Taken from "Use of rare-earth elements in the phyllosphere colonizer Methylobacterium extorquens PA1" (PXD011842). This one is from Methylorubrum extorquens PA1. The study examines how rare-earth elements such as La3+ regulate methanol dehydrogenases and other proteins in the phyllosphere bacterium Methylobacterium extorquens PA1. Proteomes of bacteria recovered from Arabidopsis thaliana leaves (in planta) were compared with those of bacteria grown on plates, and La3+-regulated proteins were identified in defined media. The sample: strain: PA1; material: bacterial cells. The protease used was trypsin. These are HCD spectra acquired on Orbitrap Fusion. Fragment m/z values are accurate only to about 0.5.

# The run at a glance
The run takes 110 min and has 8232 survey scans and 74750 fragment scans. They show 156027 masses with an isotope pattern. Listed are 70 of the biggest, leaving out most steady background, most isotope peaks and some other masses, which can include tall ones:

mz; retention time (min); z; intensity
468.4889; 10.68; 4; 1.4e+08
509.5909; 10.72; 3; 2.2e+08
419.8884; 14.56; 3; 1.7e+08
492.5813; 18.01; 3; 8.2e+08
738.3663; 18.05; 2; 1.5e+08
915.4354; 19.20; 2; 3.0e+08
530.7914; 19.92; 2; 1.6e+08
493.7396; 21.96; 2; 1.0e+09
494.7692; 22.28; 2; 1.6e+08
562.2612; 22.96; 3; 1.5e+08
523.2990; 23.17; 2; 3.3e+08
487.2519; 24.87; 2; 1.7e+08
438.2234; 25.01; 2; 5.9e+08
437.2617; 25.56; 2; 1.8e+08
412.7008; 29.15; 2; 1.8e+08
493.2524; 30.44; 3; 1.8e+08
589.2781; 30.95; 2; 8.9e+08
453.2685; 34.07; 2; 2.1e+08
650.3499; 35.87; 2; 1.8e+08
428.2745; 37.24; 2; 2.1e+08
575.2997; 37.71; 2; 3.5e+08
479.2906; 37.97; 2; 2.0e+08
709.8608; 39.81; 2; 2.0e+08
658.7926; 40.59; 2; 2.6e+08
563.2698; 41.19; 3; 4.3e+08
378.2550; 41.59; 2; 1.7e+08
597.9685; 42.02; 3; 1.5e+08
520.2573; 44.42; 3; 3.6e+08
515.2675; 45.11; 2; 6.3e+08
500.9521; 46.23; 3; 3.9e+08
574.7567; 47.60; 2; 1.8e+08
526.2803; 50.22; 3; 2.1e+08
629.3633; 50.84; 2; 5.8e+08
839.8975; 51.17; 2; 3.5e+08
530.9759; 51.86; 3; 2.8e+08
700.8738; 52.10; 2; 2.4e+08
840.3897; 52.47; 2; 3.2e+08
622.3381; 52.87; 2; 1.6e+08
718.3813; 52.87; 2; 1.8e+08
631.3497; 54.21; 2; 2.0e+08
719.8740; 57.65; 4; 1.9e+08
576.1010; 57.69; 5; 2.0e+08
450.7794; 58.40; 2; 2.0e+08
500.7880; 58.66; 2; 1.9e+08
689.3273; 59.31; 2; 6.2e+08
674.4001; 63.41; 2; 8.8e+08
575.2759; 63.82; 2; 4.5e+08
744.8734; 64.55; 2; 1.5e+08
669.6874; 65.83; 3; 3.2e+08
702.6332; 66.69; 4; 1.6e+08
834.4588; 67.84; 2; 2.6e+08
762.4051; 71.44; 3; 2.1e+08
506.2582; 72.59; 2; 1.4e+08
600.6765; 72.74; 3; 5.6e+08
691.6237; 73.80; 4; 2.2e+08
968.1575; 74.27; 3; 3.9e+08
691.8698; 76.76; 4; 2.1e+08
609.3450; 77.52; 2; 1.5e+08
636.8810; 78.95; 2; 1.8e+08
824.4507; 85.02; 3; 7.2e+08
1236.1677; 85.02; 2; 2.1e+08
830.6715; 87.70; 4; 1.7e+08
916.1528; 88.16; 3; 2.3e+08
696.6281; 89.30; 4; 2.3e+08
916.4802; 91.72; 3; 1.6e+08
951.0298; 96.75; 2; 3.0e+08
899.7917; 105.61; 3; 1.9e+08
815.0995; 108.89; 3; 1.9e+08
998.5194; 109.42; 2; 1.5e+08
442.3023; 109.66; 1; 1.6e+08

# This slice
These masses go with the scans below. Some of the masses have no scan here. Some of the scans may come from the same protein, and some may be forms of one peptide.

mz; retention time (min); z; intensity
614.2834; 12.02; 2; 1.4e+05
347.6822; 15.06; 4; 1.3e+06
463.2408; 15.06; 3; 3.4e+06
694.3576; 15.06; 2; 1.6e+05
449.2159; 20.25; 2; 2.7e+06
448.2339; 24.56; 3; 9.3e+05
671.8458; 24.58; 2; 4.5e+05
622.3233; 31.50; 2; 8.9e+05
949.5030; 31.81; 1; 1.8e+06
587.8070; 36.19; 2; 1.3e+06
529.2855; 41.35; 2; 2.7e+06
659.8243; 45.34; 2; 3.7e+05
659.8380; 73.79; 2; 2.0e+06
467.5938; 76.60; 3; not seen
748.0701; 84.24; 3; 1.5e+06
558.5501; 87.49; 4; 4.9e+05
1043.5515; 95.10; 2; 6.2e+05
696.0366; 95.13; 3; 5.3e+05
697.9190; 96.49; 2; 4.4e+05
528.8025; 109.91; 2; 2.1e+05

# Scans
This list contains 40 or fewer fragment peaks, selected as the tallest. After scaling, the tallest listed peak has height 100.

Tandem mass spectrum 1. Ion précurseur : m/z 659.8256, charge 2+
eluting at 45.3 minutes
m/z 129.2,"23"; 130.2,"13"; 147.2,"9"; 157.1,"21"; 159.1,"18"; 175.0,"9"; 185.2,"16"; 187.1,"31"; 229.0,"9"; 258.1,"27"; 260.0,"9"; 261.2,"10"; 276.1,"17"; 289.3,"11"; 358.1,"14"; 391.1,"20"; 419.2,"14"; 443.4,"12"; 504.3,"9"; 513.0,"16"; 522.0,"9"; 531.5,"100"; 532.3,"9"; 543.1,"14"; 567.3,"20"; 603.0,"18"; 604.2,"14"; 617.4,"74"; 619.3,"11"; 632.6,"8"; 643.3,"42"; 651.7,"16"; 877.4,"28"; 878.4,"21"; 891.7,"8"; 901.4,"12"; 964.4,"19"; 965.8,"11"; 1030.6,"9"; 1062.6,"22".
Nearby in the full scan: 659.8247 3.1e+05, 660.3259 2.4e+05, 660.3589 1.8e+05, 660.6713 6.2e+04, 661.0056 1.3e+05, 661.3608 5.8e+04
ID: DAAPSSGNSILMR
Match confidence: 99%
From: Uncharacterized protein (KEC54_03890, A0AAX3WIY2, Methylorubrum extorquens)
Assignments:
m/z 129.2,"23" <unknown>; 130.2,"13" <unknown>; 147.2,"9" <unknown>; 157.1,"21" <y1-H2O>; 159.1,"18" <a2>; 175.0,"9" <y1>; 185.2,"16" <unknown>; 187.1,"31" <b2>; 229.0,"9" <unknown>; 258.1,"27" <b3>; 260.0,"9" <unknown>; 261.2,"10" <unknown>; 276.1,"17" <unknown>; 289.3,"11" <unknown>; 358.1,"14" <unknown>; 391.1,"20" <unknown>; 419.2,"14" <y3>; 443.4,"12" <unknown>; 504.3,"9" <unknown>; 513.0,"16" <unknown>; 522.0,"9" <unknown>; 531.5,"100" <y10(2+)>; 532.3,"9" <y4>; 543.1,"14" <unknown>; 567.3,"20" <unknown>; 603.0,"18" <unknown>; 604.2,"14" <unknown>; 617.4,"74" <unknown>; 619.3,"11" <y5>; 632.6,"8" <unknown>; 643.3,"42" <unknown>; 651.7,"16" <unknown>; 877.4,"28" <y8>; 878.4,"21" <unknown>; 891.7,"8" <unknown>; 901.4,"12" <unknown>; 964.4,"19" <y9>; 965.8,"11" <unknown>; 1030.6,"9" <unknown>; 1062.6,"22" <unknown>.

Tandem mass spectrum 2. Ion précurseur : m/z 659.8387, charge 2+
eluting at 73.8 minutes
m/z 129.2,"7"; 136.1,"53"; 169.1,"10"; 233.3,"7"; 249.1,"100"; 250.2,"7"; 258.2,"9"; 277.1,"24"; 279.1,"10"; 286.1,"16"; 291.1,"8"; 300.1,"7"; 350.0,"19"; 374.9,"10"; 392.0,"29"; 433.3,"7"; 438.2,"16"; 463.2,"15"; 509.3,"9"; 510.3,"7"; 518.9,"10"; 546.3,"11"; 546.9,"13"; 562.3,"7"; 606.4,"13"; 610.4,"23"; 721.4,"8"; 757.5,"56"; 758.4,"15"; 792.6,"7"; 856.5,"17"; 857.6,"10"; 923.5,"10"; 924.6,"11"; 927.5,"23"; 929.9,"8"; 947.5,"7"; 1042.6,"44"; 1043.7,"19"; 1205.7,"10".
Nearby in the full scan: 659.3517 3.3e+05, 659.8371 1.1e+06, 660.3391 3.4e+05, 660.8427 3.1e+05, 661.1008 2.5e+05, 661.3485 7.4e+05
ID: IYDAVFTAFGSK
Match confidence: 99%
From: Uncharacterized protein (KEC54_03890, A0AAX3WIY2, Methylorubrum extorquens)
Assignments:
m/z 129.2,"7" <y1-H2O>; 136.1,"53" <Imm-Y>; 169.1,"10" <unknown>; 233.3,"7" <unknown>; 249.1,"100" <a2>; 250.2,"7" <unknown>; 258.2,"9" <unknown>; 277.1,"24" <b2>; 279.1,"10" <unknown>; 286.1,"16" <unknown>; 291.1,"8" <y3>; 300.1,"7" <unknown>; 350.0,"19" <unknown>; 374.9,"10" <unknown>; 392.0,"29" <unknown>; 433.3,"7" <unknown>; 438.2,"16" <y4>; 463.2,"15" <b4>; 509.3,"9" <y5>; 510.3,"7" <unknown>; 518.9,"10" <unknown>; 546.3,"11" <unknown>; 546.9,"13" <unknown>; 562.3,"7" <b5>; 606.4,"13" <unknown>; 610.4,"23" <y6>; 721.4,"8" <unknown>; 757.5,"56" <y7>; 758.4,"15" <y7 iso1>; 792.6,"7" <b7-H2O>; 856.5,"17" <y8>; 857.6,"10" <y8 iso1>; 923.5,"10" <unknown>; 924.6,"11" <unknown>; 927.5,"23" <y9>; 929.9,"8" <unknown>; 947.5,"7" <unknown>; 1042.6,"44" <y10>; 1043.7,"19" <y10 iso1>; 1205.7,"10" <y11>.

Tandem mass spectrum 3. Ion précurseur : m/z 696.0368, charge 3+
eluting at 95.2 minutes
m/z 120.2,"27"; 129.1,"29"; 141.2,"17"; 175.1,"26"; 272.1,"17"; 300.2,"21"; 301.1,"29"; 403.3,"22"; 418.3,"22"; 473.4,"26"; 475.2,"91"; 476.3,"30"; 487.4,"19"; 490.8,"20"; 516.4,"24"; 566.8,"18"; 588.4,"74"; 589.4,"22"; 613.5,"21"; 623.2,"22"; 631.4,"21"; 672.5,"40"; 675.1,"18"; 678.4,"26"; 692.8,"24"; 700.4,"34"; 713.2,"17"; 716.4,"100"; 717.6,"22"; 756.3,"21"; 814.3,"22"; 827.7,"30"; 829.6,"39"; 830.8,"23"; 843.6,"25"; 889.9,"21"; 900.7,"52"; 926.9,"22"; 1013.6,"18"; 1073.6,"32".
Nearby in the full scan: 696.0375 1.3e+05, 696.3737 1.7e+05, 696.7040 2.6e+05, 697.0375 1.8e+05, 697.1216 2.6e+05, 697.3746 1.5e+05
ID: LWDDGLSASQIALQIGGVSR
Match confidence: 99%
From: GcrA cell cycle regulator (BK022_06290, A0A1S1P2Y4, Methylorubrum extorquens)
Assignments:
m/z 120.2,"27" <unknown>; 129.1,"29" <unknown>; 141.2,"17" <unknown>; 175.1,"26" <y1>; 272.1,"17" <a2>; 300.2,"21" <b2>; 301.1,"29" <unknown>; 403.3,"22" <unknown>; 418.3,"22" <y4>; 473.4,"26" <b9(2+)>; 475.2,"91" <y5>; 476.3,"30" <y5 iso1>; 487.4,"19" <unknown>; 490.8,"20" <unknown>; 516.4,"24" <unknown>; 566.8,"18" <unknown>; 588.4,"74" <y6>; 589.4,"22" <y6 iso1>; 613.5,"21" <unknown>; 623.2,"22" <unknown>; 631.4,"21" <unknown>; 672.5,"40" <unknown>; 675.1,"18" <unknown>; 678.4,"26" <unknown>; 692.8,"24" <unknown>; 700.4,"34" <b6>; 713.2,"17" <unknown>; 716.4,"100" <y7>; 717.6,"22" <y7 iso1>; 756.3,"21" <unknown>; 814.3,"22" <unknown>; 827.7,"30" <y17-H2O(2+)>; 829.6,"39" <y8>; 830.8,"23" <unknown>; 843.6,"25" <unknown>; 889.9,"21" <unknown>; 900.7,"52" <y9>; 926.9,"22" <unknown>; 1013.6,"18" <y10>; 1073.6,"32" <b10>.

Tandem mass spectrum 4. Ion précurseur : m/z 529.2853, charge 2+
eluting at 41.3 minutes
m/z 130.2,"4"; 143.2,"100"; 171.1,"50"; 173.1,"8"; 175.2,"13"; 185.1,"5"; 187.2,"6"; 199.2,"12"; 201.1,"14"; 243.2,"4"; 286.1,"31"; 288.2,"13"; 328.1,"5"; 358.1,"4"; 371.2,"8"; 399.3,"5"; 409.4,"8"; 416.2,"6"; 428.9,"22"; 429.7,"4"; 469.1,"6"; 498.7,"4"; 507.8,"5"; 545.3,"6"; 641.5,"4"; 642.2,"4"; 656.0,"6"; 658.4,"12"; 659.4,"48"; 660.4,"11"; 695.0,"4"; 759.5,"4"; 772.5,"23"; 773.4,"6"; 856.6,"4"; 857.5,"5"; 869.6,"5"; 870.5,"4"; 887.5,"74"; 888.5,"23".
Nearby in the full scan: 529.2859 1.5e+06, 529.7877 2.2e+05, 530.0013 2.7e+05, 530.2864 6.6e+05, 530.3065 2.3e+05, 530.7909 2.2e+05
ID: AVDLENQLR
Match confidence: 99%
From: Uncharacterized protein (KEC54_03890, A0AAX3WIY2, Methylorubrum extorquens)
Assignments:
m/z 130.2,"4" <unknown>; 143.2,"100" <a2>; 171.1,"50" <b2>; 173.1,"8" <unknown>; 175.2,"13" <y1>; 185.1,"5" <unknown>; 187.2,"6" <unknown>; 199.2,"12" <unknown>; 201.1,"14" <unknown>; 243.2,"4" <unknown>; 286.1,"31" <b3>; 288.2,"13" <y2>; 328.1,"5" <unknown>; 358.1,"4" <unknown>; 371.2,"8" <unknown>; 399.3,"5" <unknown>; 409.4,"8" <unknown>; 416.2,"6" <y3>; 428.9,"22" <unknown>; 429.7,"4" <unknown>; 469.1,"6" <unknown>; 498.7,"4" <unknown>; 507.8,"5" <unknown>; 545.3,"6" <unknown>; 641.5,"4" <y5-H2O>; 642.2,"4" <unknown>; 656.0,"6" <unknown>; 658.4,"12" <unknown>; 659.4,"48" <y5>; 660.4,"11" <y5 iso1>; 695.0,"4" <unknown>; 759.5,"4" <unknown>; 772.5,"23" <y6>; 773.4,"6" <y6 iso1>; 856.6,"4" <unknown>; 857.5,"5" <unknown>; 869.6,"5" <y7-H2O>; 870.5,"4" <unknown>; 887.5,"74" <y7>; 888.5,"23" <y7 iso1>.

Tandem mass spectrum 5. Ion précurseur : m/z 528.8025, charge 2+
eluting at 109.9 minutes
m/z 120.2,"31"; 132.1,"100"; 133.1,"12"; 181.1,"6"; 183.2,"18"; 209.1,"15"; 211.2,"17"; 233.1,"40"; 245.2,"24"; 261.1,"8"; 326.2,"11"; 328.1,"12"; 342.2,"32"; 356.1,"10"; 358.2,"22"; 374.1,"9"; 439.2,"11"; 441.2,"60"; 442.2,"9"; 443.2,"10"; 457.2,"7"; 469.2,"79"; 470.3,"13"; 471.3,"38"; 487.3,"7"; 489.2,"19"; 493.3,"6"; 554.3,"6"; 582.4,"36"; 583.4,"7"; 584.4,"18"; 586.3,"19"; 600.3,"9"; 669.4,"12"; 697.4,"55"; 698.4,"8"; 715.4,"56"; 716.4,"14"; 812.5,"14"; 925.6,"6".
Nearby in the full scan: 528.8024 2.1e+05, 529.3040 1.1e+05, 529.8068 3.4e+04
ID: EPFILDPLL
Match confidence: 99%
From: Lipoprotein (KEC54_10150, A0A1P8QVV4, Methylorubrum extorquens)
Assignments:
m/z 120.2,"31" <Imm-F>; 132.1,"100" <y1>; 133.1,"12" <unknown>; 181.1,"6" <unknown>; 183.2,"18" <unknown>; 209.1,"15" <b2-H2O>; 211.2,"17" <unknown>; 233.1,"40" <unknown>; 245.2,"24" <y2>; 261.1,"8" <unknown>; 326.2,"11" <unknown>; 328.1,"12" <unknown>; 342.2,"32" <y3>; 356.1,"10" <b3-H2O>; 358.2,"22" <unknown>; 374.1,"9" <b3>; 439.2,"11" <y4-H2O>; 441.2,"60" <unknown>; 442.2,"9" <unknown>; 443.2,"10" <unknown>; 457.2,"7" <y4>; 469.2,"79" <b4-H2O>; 470.3,"13" <b4-H2O iso1>; 471.3,"38" <unknown>; 487.3,"7" <b4>; 489.2,"19" <unknown>; 493.3,"6" <unknown>; 554.3,"6" <unknown>; 582.4,"36" <b5-H2O>; 583.4,"7" <unknown>; 584.4,"18" <unknown>; 586.3,"19" <unknown>; 600.3,"9" <b5>; 669.4,"12" <unknown>; 697.4,"55" <b6-H2O>; 698.4,"8" <b6-H2O iso1>; 715.4,"56" <b6>; 716.4,"14" <b6 iso1>; 812.5,"14" <b7 or y7-H2O>; 925.6,"6" <b8>.

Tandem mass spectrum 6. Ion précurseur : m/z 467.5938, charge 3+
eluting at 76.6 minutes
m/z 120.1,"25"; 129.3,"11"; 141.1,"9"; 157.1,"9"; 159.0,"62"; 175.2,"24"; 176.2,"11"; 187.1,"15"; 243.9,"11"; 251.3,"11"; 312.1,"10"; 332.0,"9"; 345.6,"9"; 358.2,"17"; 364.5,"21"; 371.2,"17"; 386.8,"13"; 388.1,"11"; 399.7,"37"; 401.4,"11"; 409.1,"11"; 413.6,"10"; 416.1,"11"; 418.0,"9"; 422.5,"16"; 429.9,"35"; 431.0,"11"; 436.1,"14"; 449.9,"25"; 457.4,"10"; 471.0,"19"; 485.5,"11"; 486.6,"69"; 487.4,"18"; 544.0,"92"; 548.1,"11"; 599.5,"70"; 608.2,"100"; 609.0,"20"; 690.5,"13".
ID: DAQDLMLLLGRR
Match confidence: 99%
From: Helix-turn-helix domain-containing protein (BK022_07075, A0A1S1P863, Methylorubrum extorquens)
Assignments:
m/z 120.1,"25" <unknown>; 129.3,"11" <unknown>; 141.1,"9" <unknown>; 157.1,"9" <unknown>; 159.0,"62" <a2>; 175.2,"24" <y1>; 176.2,"11" <unknown>; 187.1,"15" <b2>; 243.9,"11" <unknown>; 251.3,"11" <y4(2+)>; 312.1,"10" <unknown>; 332.0,"9" <unknown>; 345.6,"9" <unknown>; 358.2,"17" <unknown>; 364.5,"21" <y6(2+)>; 371.2,"17" <unknown>; 386.8,"13" <unknown>; 388.1,"11" <y3>; 399.7,"37" <unknown>; 401.4,"11" <unknown>; 409.1,"11" <unknown>; 413.6,"10" <unknown>; 416.1,"11" <unknown>; 418.0,"9" <unknown>; 422.5,"16" <unknown>; 429.9,"35" <y7(2+)>; 431.0,"11" <unknown>; 436.1,"14" <unknown>; 449.9,"25" <unknown>; 457.4,"10" <unknown>; 471.0,"19" <unknown>; 485.5,"11" <unknown>; 486.6,"69" <y8(2+)>; 487.4,"18" <unknown>; 544.0,"92" <y9(2+)>; 548.1,"11" <unknown>; 599.5,"70" <unknown>; 608.2,"100" <y10(2+)>; 609.0,"20" <unknown>; 690.5,"13" <unknown>.

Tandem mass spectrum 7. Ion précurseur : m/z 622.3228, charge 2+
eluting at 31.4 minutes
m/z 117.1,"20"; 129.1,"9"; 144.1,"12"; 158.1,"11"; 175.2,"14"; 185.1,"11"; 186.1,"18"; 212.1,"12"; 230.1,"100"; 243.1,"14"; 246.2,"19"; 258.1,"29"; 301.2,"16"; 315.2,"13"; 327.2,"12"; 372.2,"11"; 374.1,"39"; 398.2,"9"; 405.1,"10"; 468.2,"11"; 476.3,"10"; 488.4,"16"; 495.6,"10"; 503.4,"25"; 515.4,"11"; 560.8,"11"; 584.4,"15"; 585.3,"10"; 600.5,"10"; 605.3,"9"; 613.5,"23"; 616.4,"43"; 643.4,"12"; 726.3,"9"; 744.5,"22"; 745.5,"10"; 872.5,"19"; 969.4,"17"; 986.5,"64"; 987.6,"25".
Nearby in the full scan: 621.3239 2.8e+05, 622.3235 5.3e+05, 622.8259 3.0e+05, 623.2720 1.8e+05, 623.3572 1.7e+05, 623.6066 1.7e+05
ID: NADASALNIQAR
Match confidence: 90%
From: Uncharacterized protein (BK022_01830, A0A1S1PAQ0, Methylorubrum extorquens)
Assignments:
m/z 117.1,"20" <unknown>; 129.1,"9" <unknown>; 144.1,"12" <unknown>; 158.1,"11" <a2 or y1-NH3>; 175.2,"14" <y1>; 185.1,"11" <unknown>; 186.1,"18" <b2>; 212.1,"12" <unknown>; 230.1,"100" <unknown>; 243.1,"14" <unknown>; 246.2,"19" <y2>; 258.1,"29" <unknown>; 301.2,"16" <b3>; 315.2,"13" <unknown>; 327.2,"12" <unknown>; 372.2,"11" <b4>; 374.1,"39" <y3>; 398.2,"9" <unknown>; 405.1,"10" <unknown>; 468.2,"11" <unknown>; 476.3,"10" <unknown>; 488.4,"16" <unknown>; 495.6,"10" <unknown>; 503.4,"25" <unknown>; 515.4,"11" <unknown>; 560.8,"11" <unknown>; 584.4,"15" <y5-NH3>; 585.3,"10" <unknown>; 600.5,"10" <unknown>; 605.3,"9" <unknown>; 613.5,"23" <precursor-H2O(2+)>; 616.4,"43" <unknown>; 643.4,"12" <b7>; 726.3,"9" <unknown>; 744.5,"22" <unknown>; 745.5,"10" <unknown>; 872.5,"19" <y8>; 969.4,"17" <unknown>; 986.5,"64" <unknown>; 987.6,"25" <unknown>.

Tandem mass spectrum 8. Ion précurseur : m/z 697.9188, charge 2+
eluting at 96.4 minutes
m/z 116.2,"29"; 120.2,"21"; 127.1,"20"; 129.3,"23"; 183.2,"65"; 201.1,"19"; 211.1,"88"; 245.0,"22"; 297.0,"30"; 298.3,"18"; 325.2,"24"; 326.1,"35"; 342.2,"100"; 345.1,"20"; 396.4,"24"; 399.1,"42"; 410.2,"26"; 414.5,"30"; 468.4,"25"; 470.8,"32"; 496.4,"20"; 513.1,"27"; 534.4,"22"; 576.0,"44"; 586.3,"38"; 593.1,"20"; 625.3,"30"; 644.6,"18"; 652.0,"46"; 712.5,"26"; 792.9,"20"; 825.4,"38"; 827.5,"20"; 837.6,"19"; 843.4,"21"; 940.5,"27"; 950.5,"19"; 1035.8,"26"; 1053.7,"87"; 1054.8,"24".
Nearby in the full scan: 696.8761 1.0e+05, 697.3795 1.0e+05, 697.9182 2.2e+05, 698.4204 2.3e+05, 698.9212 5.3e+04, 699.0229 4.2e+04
Compared with scan 5, this peptide measures about 338.23 Da heavier. The peaks in common include that scan's y3. Moved by the same mass: that scan's b3 to 712.5 (b6 here), b4 to 825.4 (b7 here), b6 to 1053.7 (b9 here).
ID: IPKEPFILDPLL
Match confidence: 98%
From: Lipoprotein (KEC54_10150, A0A1P8QVV4, Methylorubrum extorquens)
Assignments:
m/z 116.2,"29" <unknown>; 120.2,"21" <Imm-F>; 127.1,"20" <unknown>; 129.3,"23" <unknown>; 183.2,"65" <a2>; 201.1,"19" <unknown>; 211.1,"88" <b2>; 245.0,"22" <unknown>; 297.0,"30" <unknown>; 298.3,"18" <unknown>; 325.2,"24" <y3-NH3>; 326.1,"35" <unknown>; 342.2,"100" <y3>; 345.1,"20" <unknown>; 396.4,"24" <unknown>; 399.1,"42" <unknown>; 410.2,"26" <unknown>; 414.5,"30" <unknown>; 468.4,"25" <b4>; 470.8,"32" <unknown>; 496.4,"20" <unknown>; 513.1,"27" <unknown>; 534.4,"22" <unknown>; 576.0,"44" <b10(2+)>; 586.3,"38" <unknown>; 593.1,"20" <y10(2+)>; 625.3,"30" <unknown>; 644.6,"18" <unknown>; 652.0,"46" <unknown>; 712.5,"26" <b6>; 792.9,"20" <unknown>; 825.4,"38" <b7>; 827.5,"20" <unknown>; 837.6,"19" <unknown>; 843.4,"21" <unknown>; 940.5,"27" <unknown>; 950.5,"19" <unknown>; 1035.8,"26" <unknown>; 1053.7,"87" <b9>; 1054.8,"24" <b9 iso1>.

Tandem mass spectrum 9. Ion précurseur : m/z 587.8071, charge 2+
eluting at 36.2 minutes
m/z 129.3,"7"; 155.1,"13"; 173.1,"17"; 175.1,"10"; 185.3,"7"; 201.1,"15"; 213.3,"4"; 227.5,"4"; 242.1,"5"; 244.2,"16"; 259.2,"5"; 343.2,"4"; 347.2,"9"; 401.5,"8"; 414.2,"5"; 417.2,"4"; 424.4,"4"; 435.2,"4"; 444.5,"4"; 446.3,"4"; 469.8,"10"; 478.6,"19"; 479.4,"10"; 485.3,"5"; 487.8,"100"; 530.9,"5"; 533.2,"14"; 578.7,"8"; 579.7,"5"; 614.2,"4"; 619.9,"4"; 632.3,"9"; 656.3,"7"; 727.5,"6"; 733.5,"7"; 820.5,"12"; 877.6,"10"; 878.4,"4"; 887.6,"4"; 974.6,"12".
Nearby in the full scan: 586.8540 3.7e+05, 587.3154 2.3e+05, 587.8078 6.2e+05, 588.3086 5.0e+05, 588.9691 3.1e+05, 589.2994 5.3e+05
ID: SLPGSTVSVGDR
Match confidence: 99%
From: Lipoprotein (KEC54_10150, A0A1P8QVV4, Methylorubrum extorquens)
Assignments:
m/z 129.3,"7" <unknown>; 155.1,"13" <unknown>; 173.1,"17" <a2>; 175.1,"10" <y1>; 185.3,"7" <unknown>; 201.1,"15" <b2>; 213.3,"4" <unknown>; 227.5,"4" <unknown>; 242.1,"5" <unknown>; 244.2,"16" <unknown>; 259.2,"5" <unknown>; 343.2,"4" <unknown>; 347.2,"9" <y3>; 401.5,"8" <unknown>; 414.2,"5" <a5>; 417.2,"4" <unknown>; 424.4,"4" <b5-H2O>; 435.2,"4" <unknown>; 444.5,"4" <unknown>; 446.3,"4" <y4>; 469.8,"10" <unknown>; 478.6,"19" <unknown>; 479.4,"10" <unknown>; 485.3,"5" <unknown>; 487.8,"100" <y10(2+)>; 530.9,"5" <unknown>; 533.2,"14" <y5>; 578.7,"8" <precursor-H2O(2+)>; 579.7,"5" <unknown>; 614.2,"4" <unknown>; 619.9,"4" <unknown>; 632.3,"9" <y6>; 656.3,"7" <unknown>; 727.5,"6" <unknown>; 733.5,"7" <y7>; 820.5,"12" <y8>; 877.6,"10" <y9>; 878.4,"4" <y9 iso1>; 887.6,"4" <unknown>; 974.6,"12" <y10>.

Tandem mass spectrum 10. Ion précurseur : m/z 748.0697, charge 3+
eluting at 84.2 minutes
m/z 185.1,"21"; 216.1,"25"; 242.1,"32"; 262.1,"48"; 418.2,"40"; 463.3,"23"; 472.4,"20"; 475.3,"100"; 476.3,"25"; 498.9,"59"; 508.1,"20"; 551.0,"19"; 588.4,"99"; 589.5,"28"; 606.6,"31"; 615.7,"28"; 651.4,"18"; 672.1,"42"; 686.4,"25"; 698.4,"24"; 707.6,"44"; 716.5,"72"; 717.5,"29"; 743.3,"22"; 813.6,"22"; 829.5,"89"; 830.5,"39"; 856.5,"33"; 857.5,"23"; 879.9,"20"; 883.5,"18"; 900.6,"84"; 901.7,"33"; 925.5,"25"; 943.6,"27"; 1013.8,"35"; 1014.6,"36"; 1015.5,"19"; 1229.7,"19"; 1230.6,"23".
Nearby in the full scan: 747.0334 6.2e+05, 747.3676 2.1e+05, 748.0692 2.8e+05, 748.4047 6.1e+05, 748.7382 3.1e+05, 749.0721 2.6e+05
Compared with scan 3, this peptide measures about 156.10 Da heavier. Shared peaks include that scan's y4, y5, y6, y7, y8, y9 and y10. Moved by the same mass: that scan's b6 to 856.5 (b7 here), b10 to 1229.7 (b11 here).
ID: RLWDDGLSASQIALQIGGVSR
Match confidence: 99%
From: GcrA cell cycle regulator (BK022_06290, A0A1S1P2Y4, Methylorubrum extorquens)
Assignments:
m/z 185.1,"21" <unknown>; 216.1,"25" <unknown>; 242.1,"32" <a2>; 262.1,"48" <y2>; 418.2,"40" <y4>; 463.3,"23" <unknown>; 472.4,"20" <b8(2+)>; 475.3,"100" <y5>; 476.3,"25" <y5 iso1>; 498.9,"59" <unknown>; 508.1,"20" <unknown>; 551.0,"19" <unknown>; 588.4,"99" <y6>; 589.5,"28" <y6 iso1>; 606.6,"31" <unknown>; 615.7,"28" <b11(2+)>; 651.4,"18" <unknown>; 672.1,"42" <b12(2+)>; 686.4,"25" <b5>; 698.4,"24" <y7-H2O or b13-H2O(2+)>; 707.6,"44" <b13(2+)>; 716.5,"72" <y7>; 717.5,"29" <y7 iso1>; 743.3,"22" <b6>; 813.6,"22" <unknown>; 829.5,"89" <y8>; 830.5,"39" <y8 iso1>; 856.5,"33" <b7>; 857.5,"23" <b7 iso1>; 879.9,"20" <unknown>; 883.5,"18" <y9-NH3>; 900.6,"84" <y9>; 901.7,"33" <y9 iso1>; 925.5,"25" <b8-H2O>; 943.6,"27" <b8>; 1013.8,"35" <y10>; 1014.6,"36" <b9>; 1015.5,"19" <b9 iso1>; 1229.7,"19" <b11>; 1230.6,"23" <unknown>.

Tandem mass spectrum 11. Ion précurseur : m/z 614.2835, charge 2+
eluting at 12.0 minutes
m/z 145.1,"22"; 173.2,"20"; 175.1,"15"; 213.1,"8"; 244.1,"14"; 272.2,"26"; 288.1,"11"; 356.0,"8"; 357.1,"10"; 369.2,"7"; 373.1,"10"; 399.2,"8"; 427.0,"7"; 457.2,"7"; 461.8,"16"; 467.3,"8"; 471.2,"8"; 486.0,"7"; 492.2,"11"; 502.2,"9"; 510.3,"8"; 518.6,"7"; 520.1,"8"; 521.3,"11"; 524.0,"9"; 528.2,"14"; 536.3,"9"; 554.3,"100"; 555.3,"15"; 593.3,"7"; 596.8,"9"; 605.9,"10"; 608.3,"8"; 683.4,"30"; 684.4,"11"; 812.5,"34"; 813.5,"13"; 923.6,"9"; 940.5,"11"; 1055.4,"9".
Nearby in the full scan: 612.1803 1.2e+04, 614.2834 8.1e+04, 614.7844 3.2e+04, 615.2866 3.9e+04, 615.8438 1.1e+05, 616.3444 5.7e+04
ID: TADQEEPANPR
Match confidence: 99%
From: PhoX family phosphatase (KEC54_17180, A0AAX3W9Q7, Methylorubrum extorquens)
Assignments:
m/z 145.1,"22" <a2>; 173.2,"20" <b2>; 175.1,"15" <y1>; 213.1,"8" <unknown>; 244.1,"14" <unknown>; 272.2,"26" <y2>; 288.1,"11" <b3>; 356.0,"8" <unknown>; 357.1,"10" <unknown>; 369.2,"7" <y3-NH3>; 373.1,"10" <unknown>; 399.2,"8" <b4-NH3>; 427.0,"7" <unknown>; 457.2,"7" <y4>; 461.8,"16" <y8-H2O(2+)>; 467.3,"8" <unknown>; 471.2,"8" <unknown>; 486.0,"7" <unknown>; 492.2,"11" <unknown>; 502.2,"9" <unknown>; 510.3,"8" <unknown>; 518.6,"7" <unknown>; 520.1,"8" <unknown>; 521.3,"11" <unknown>; 524.0,"9" <unknown>; 528.2,"14" <b5-NH3 or y9(2+)>; 536.3,"9" <y5-H2O>; 554.3,"100" <y5>; 555.3,"15" <y5 iso1>; 593.3,"7" <unknown>; 596.8,"9" <unknown>; 605.9,"10" <unknown>; 608.3,"8" <unknown>; 683.4,"30" <y6>; 684.4,"11" <y6 iso1>; 812.5,"34" <y7>; 813.5,"13" <y7 iso1>; 923.6,"9" <unknown>; 940.5,"11" <y8>; 1055.4,"9" <y9>.

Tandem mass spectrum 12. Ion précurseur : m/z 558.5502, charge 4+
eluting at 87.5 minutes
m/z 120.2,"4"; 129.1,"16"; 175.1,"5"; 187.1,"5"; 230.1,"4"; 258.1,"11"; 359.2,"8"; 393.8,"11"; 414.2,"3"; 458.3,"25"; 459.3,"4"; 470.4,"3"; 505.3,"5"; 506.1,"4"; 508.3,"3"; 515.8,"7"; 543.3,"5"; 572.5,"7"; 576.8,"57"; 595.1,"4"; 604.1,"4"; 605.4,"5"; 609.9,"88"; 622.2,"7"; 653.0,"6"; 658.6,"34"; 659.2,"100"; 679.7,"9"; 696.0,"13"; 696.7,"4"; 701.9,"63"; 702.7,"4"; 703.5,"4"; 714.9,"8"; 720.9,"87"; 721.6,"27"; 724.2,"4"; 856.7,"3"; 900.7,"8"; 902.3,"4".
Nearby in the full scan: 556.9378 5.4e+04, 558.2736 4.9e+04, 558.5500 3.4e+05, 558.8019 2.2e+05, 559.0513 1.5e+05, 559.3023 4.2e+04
ID: AGEFVTLRDVIDEVGRDAIR
Match confidence: 99%
From: Arginine--tRNA ligase (argS, A9W7L3, Methylorubrum extorquens)
Assignments:
m/z 120.2,"4" <Imm-F>; 129.1,"16" <b2>; 175.1,"5" <y1>; 187.1,"5" <unknown>; 230.1,"4" <a3>; 258.1,"11" <b3>; 359.2,"8" <y3>; 393.8,"11" <y7(2+)>; 414.2,"3" <unknown>; 458.3,"25" <y8(2+)>; 459.3,"4" <unknown>; 470.4,"3" <unknown>; 505.3,"5" <unknown>; 506.1,"4" <unknown>; 508.3,"3" <unknown>; 515.8,"7" <y9(2+)>; 543.3,"5" <unknown>; 572.5,"7" <y10(2+)>; 576.8,"57" <y15(3+)>; 595.1,"4" <unknown>; 604.1,"4" <unknown>; 605.4,"5" <b6>; 609.9,"88" <y16(3+)>; 622.2,"7" <unknown>; 653.0,"6" <unknown>; 658.6,"34" <unknown>; 659.2,"100" <b12(2+)>; 679.7,"9" <y12(2+)>; 696.0,"13" <y18-H2O(3+) or y18-NH3(3+)>; 696.7,"4" <unknown>; 701.9,"63" <y18(3+)>; 702.7,"4" <unknown>; 703.5,"4" <unknown>; 714.9,"8" <unknown>; 720.9,"87" <y19(3+)>; 721.6,"27" <unknown>; 724.2,"4" <unknown>; 856.7,"3" <unknown>; 900.7,"8" <unknown>; 902.3,"4" <unknown>.

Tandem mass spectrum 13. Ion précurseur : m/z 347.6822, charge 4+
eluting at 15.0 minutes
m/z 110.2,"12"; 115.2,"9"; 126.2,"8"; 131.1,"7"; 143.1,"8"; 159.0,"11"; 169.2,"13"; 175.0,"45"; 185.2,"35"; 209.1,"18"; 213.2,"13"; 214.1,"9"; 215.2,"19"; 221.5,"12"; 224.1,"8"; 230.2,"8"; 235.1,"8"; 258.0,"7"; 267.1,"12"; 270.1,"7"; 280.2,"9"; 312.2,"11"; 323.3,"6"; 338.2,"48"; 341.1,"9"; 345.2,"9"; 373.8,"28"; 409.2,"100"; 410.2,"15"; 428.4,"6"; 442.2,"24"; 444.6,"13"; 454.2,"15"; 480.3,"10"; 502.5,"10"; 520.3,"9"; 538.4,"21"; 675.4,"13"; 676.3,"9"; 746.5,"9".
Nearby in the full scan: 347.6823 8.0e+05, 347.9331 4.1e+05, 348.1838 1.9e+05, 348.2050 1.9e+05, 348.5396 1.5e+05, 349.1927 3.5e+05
ID: VLESAAAAHEPHR
Match confidence: 99%
From: Arginine--tRNA ligase (argS, A9W7L3, Methylorubrum extorquens)
Assignments:
m/z 110.2,"12" <Imm-H>; 115.2,"9" <unknown>; 126.2,"8" <unknown>; 131.1,"7" <unknown>; 143.1,"8" <unknown>; 159.0,"11" <unknown>; 169.2,"13" <unknown>; 175.0,"45" <y1>; 185.2,"35" <a2>; 209.1,"18" <unknown>; 213.2,"13" <b2>; 214.1,"9" <unknown>; 215.2,"19" <unknown>; 221.5,"12" <unknown>; 224.1,"8" <unknown>; 230.2,"8" <unknown>; 235.1,"8" <unknown>; 258.0,"7" <unknown>; 267.1,"12" <unknown>; 270.1,"7" <unknown>; 280.2,"9" <unknown>; 312.2,"11" <y2>; 323.3,"6" <unknown>; 338.2,"48" <y5(2+)>; 341.1,"9" <unknown>; 345.2,"9" <unknown>; 373.8,"28" <y6(2+)>; 409.2,"100" <y3>; 410.2,"15" <y3 iso1>; 428.4,"6" <unknown>; 442.2,"24" <unknown>; 444.6,"13" <y8(2+)>; 454.2,"15" <unknown>; 480.3,"10" <y9(2+)>; 502.5,"10" <unknown>; 520.3,"9" <y4-H2O>; 538.4,"21" <y4>; 675.4,"13" <y5>; 676.3,"9" <unknown>; 746.5,"9" <y6>.

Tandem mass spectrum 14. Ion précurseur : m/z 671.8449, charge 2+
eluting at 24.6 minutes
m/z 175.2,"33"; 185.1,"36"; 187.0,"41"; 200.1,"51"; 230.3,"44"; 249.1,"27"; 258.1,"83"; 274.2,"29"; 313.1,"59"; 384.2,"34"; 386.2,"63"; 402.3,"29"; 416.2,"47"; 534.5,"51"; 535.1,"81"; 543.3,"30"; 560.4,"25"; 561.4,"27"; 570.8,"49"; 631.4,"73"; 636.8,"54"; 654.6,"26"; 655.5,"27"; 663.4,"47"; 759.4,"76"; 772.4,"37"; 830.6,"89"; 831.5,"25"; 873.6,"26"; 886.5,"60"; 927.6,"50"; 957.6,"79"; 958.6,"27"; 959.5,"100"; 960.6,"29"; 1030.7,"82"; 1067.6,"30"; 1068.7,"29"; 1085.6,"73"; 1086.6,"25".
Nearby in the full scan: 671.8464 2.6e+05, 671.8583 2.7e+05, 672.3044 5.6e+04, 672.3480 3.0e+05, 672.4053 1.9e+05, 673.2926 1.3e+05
ID: AWQANVTRPGDK
Match confidence: 98%
From: Uncharacterized protein (KEC54_03890, A0AAX3WIY2, Methylorubrum extorquens)
Assignments:
m/z 175.2,"33" <unknown>; 185.1,"36" <unknown>; 187.0,"41" <unknown>; 200.1,"51" <unknown>; 230.3,"44" <a2>; 249.1,"27" <unknown>; 258.1,"83" <b2>; 274.2,"29" <unknown>; 313.1,"59" <unknown>; 384.2,"34" <unknown>; 386.2,"63" <b3>; 402.3,"29" <unknown>; 416.2,"47" <y4>; 534.5,"51" <unknown>; 535.1,"81" <unknown>; 543.3,"30" <y10(2+) or a5>; 560.4,"25" <unknown>; 561.4,"27" <unknown>; 570.8,"49" <unknown>; 631.4,"73" <unknown>; 636.8,"54" <unknown>; 654.6,"26" <unknown>; 655.5,"27" <y6-H2O>; 663.4,"47" <unknown>; 759.4,"76" <unknown>; 772.4,"37" <y7>; 830.6,"89" <unknown>; 831.5,"25" <unknown>; 873.6,"26" <unknown>; 886.5,"60" <y8>; 927.6,"50" <b8>; 957.6,"79" <y9>; 958.6,"27" <y9 iso1>; 959.5,"100" <unknown>; 960.6,"29" <unknown>; 1030.7,"82" <unknown>; 1067.6,"30" <y10-H2O>; 1068.7,"29" <unknown>; 1085.6,"73" <y10>; 1086.6,"25" <y10 iso1>.

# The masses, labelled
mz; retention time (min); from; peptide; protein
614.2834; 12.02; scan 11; TADQEEPANPR; PhoX family phosphatase (A0AAX3W9Q7)
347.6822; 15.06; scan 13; VLESAAAAHEPHR; argS
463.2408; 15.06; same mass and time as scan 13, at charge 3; VLESAAAAHEPHR; argS
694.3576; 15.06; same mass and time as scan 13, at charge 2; VLESAAAAHEPHR; argS
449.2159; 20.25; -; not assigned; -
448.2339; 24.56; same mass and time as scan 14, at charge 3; AWQANVTRPGDK; Uncharacterized protein (A0AAX3WIY2)
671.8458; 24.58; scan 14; AWQANVTRPGDK; Uncharacterized protein (A0AAX3WIY2)
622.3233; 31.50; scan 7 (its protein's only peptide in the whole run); NADASALNIQAR; Uncharacterized protein (A0A1S1PAQ0) (rests on one peptide)
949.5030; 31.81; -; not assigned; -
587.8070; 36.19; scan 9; SLPGSTVSVGDR; Lipoprotein (A0A1P8QVV4)
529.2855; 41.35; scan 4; AVDLENQLR; Uncharacterized protein (A0AAX3WIY2)
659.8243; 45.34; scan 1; DAAPSSGNSILMR; Uncharacterized protein (A0AAX3WIY2)
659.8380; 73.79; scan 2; IYDAVFTAFGSK; Uncharacterized protein (A0AAX3WIY2)
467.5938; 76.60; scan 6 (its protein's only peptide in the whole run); DAQDLMLLLGRR; Helix-turn-helix domain-containing protein (A0A1S1P863) (rests on one peptide)
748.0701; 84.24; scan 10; RLWDDGLSASQIALQIGGVSR; GcrA cell cycle regulator (A0A1S1P2Y4)
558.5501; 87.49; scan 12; AGEFVTLRDVIDEVGRDAIR; argS
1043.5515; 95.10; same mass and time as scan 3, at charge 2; LWDDGLSASQIALQIGGVSR; GcrA cell cycle regulator (A0A1S1P2Y4)
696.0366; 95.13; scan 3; LWDDGLSASQIALQIGGVSR; GcrA cell cycle regulator (A0A1S1P2Y4)
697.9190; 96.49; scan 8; IPKEPFILDPLL; Lipoprotein (A0A1P8QVV4)
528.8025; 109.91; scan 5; EPFILDPLL; Lipoprotein (A0A1P8QVV4)

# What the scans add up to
- Scans 1, 2, 4 and 14: 4 peptides of Uncharacterized protein (KEC54_03890, A0AAX3WIY2, Methylorubrum extorquens). These scans cover residues 8-32, 80-88 and 136-147 of its 163 residues.
- Scans 3 and 10: 2 peptides of GcrA cell cycle regulator (BK022_06290, A0A1S1P2Y4, Methylorubrum extorquens). These scans cover residues 18-38 of its 179 residues.
- Scans 5, 8 and 9: 3 peptides of Lipoprotein (KEC54_10150, A0A1P8QVV4, Methylorubrum extorquens). These scans cover residues 53-64 and 105-116 of its 116 residues.
- Scans 12 and 13: 2 peptides of Arginine--tRNA ligase (argS, A9W7L3, Methylorubrum extorquens). These scans cover residues 402-421 and 507-519 of its 585 residues.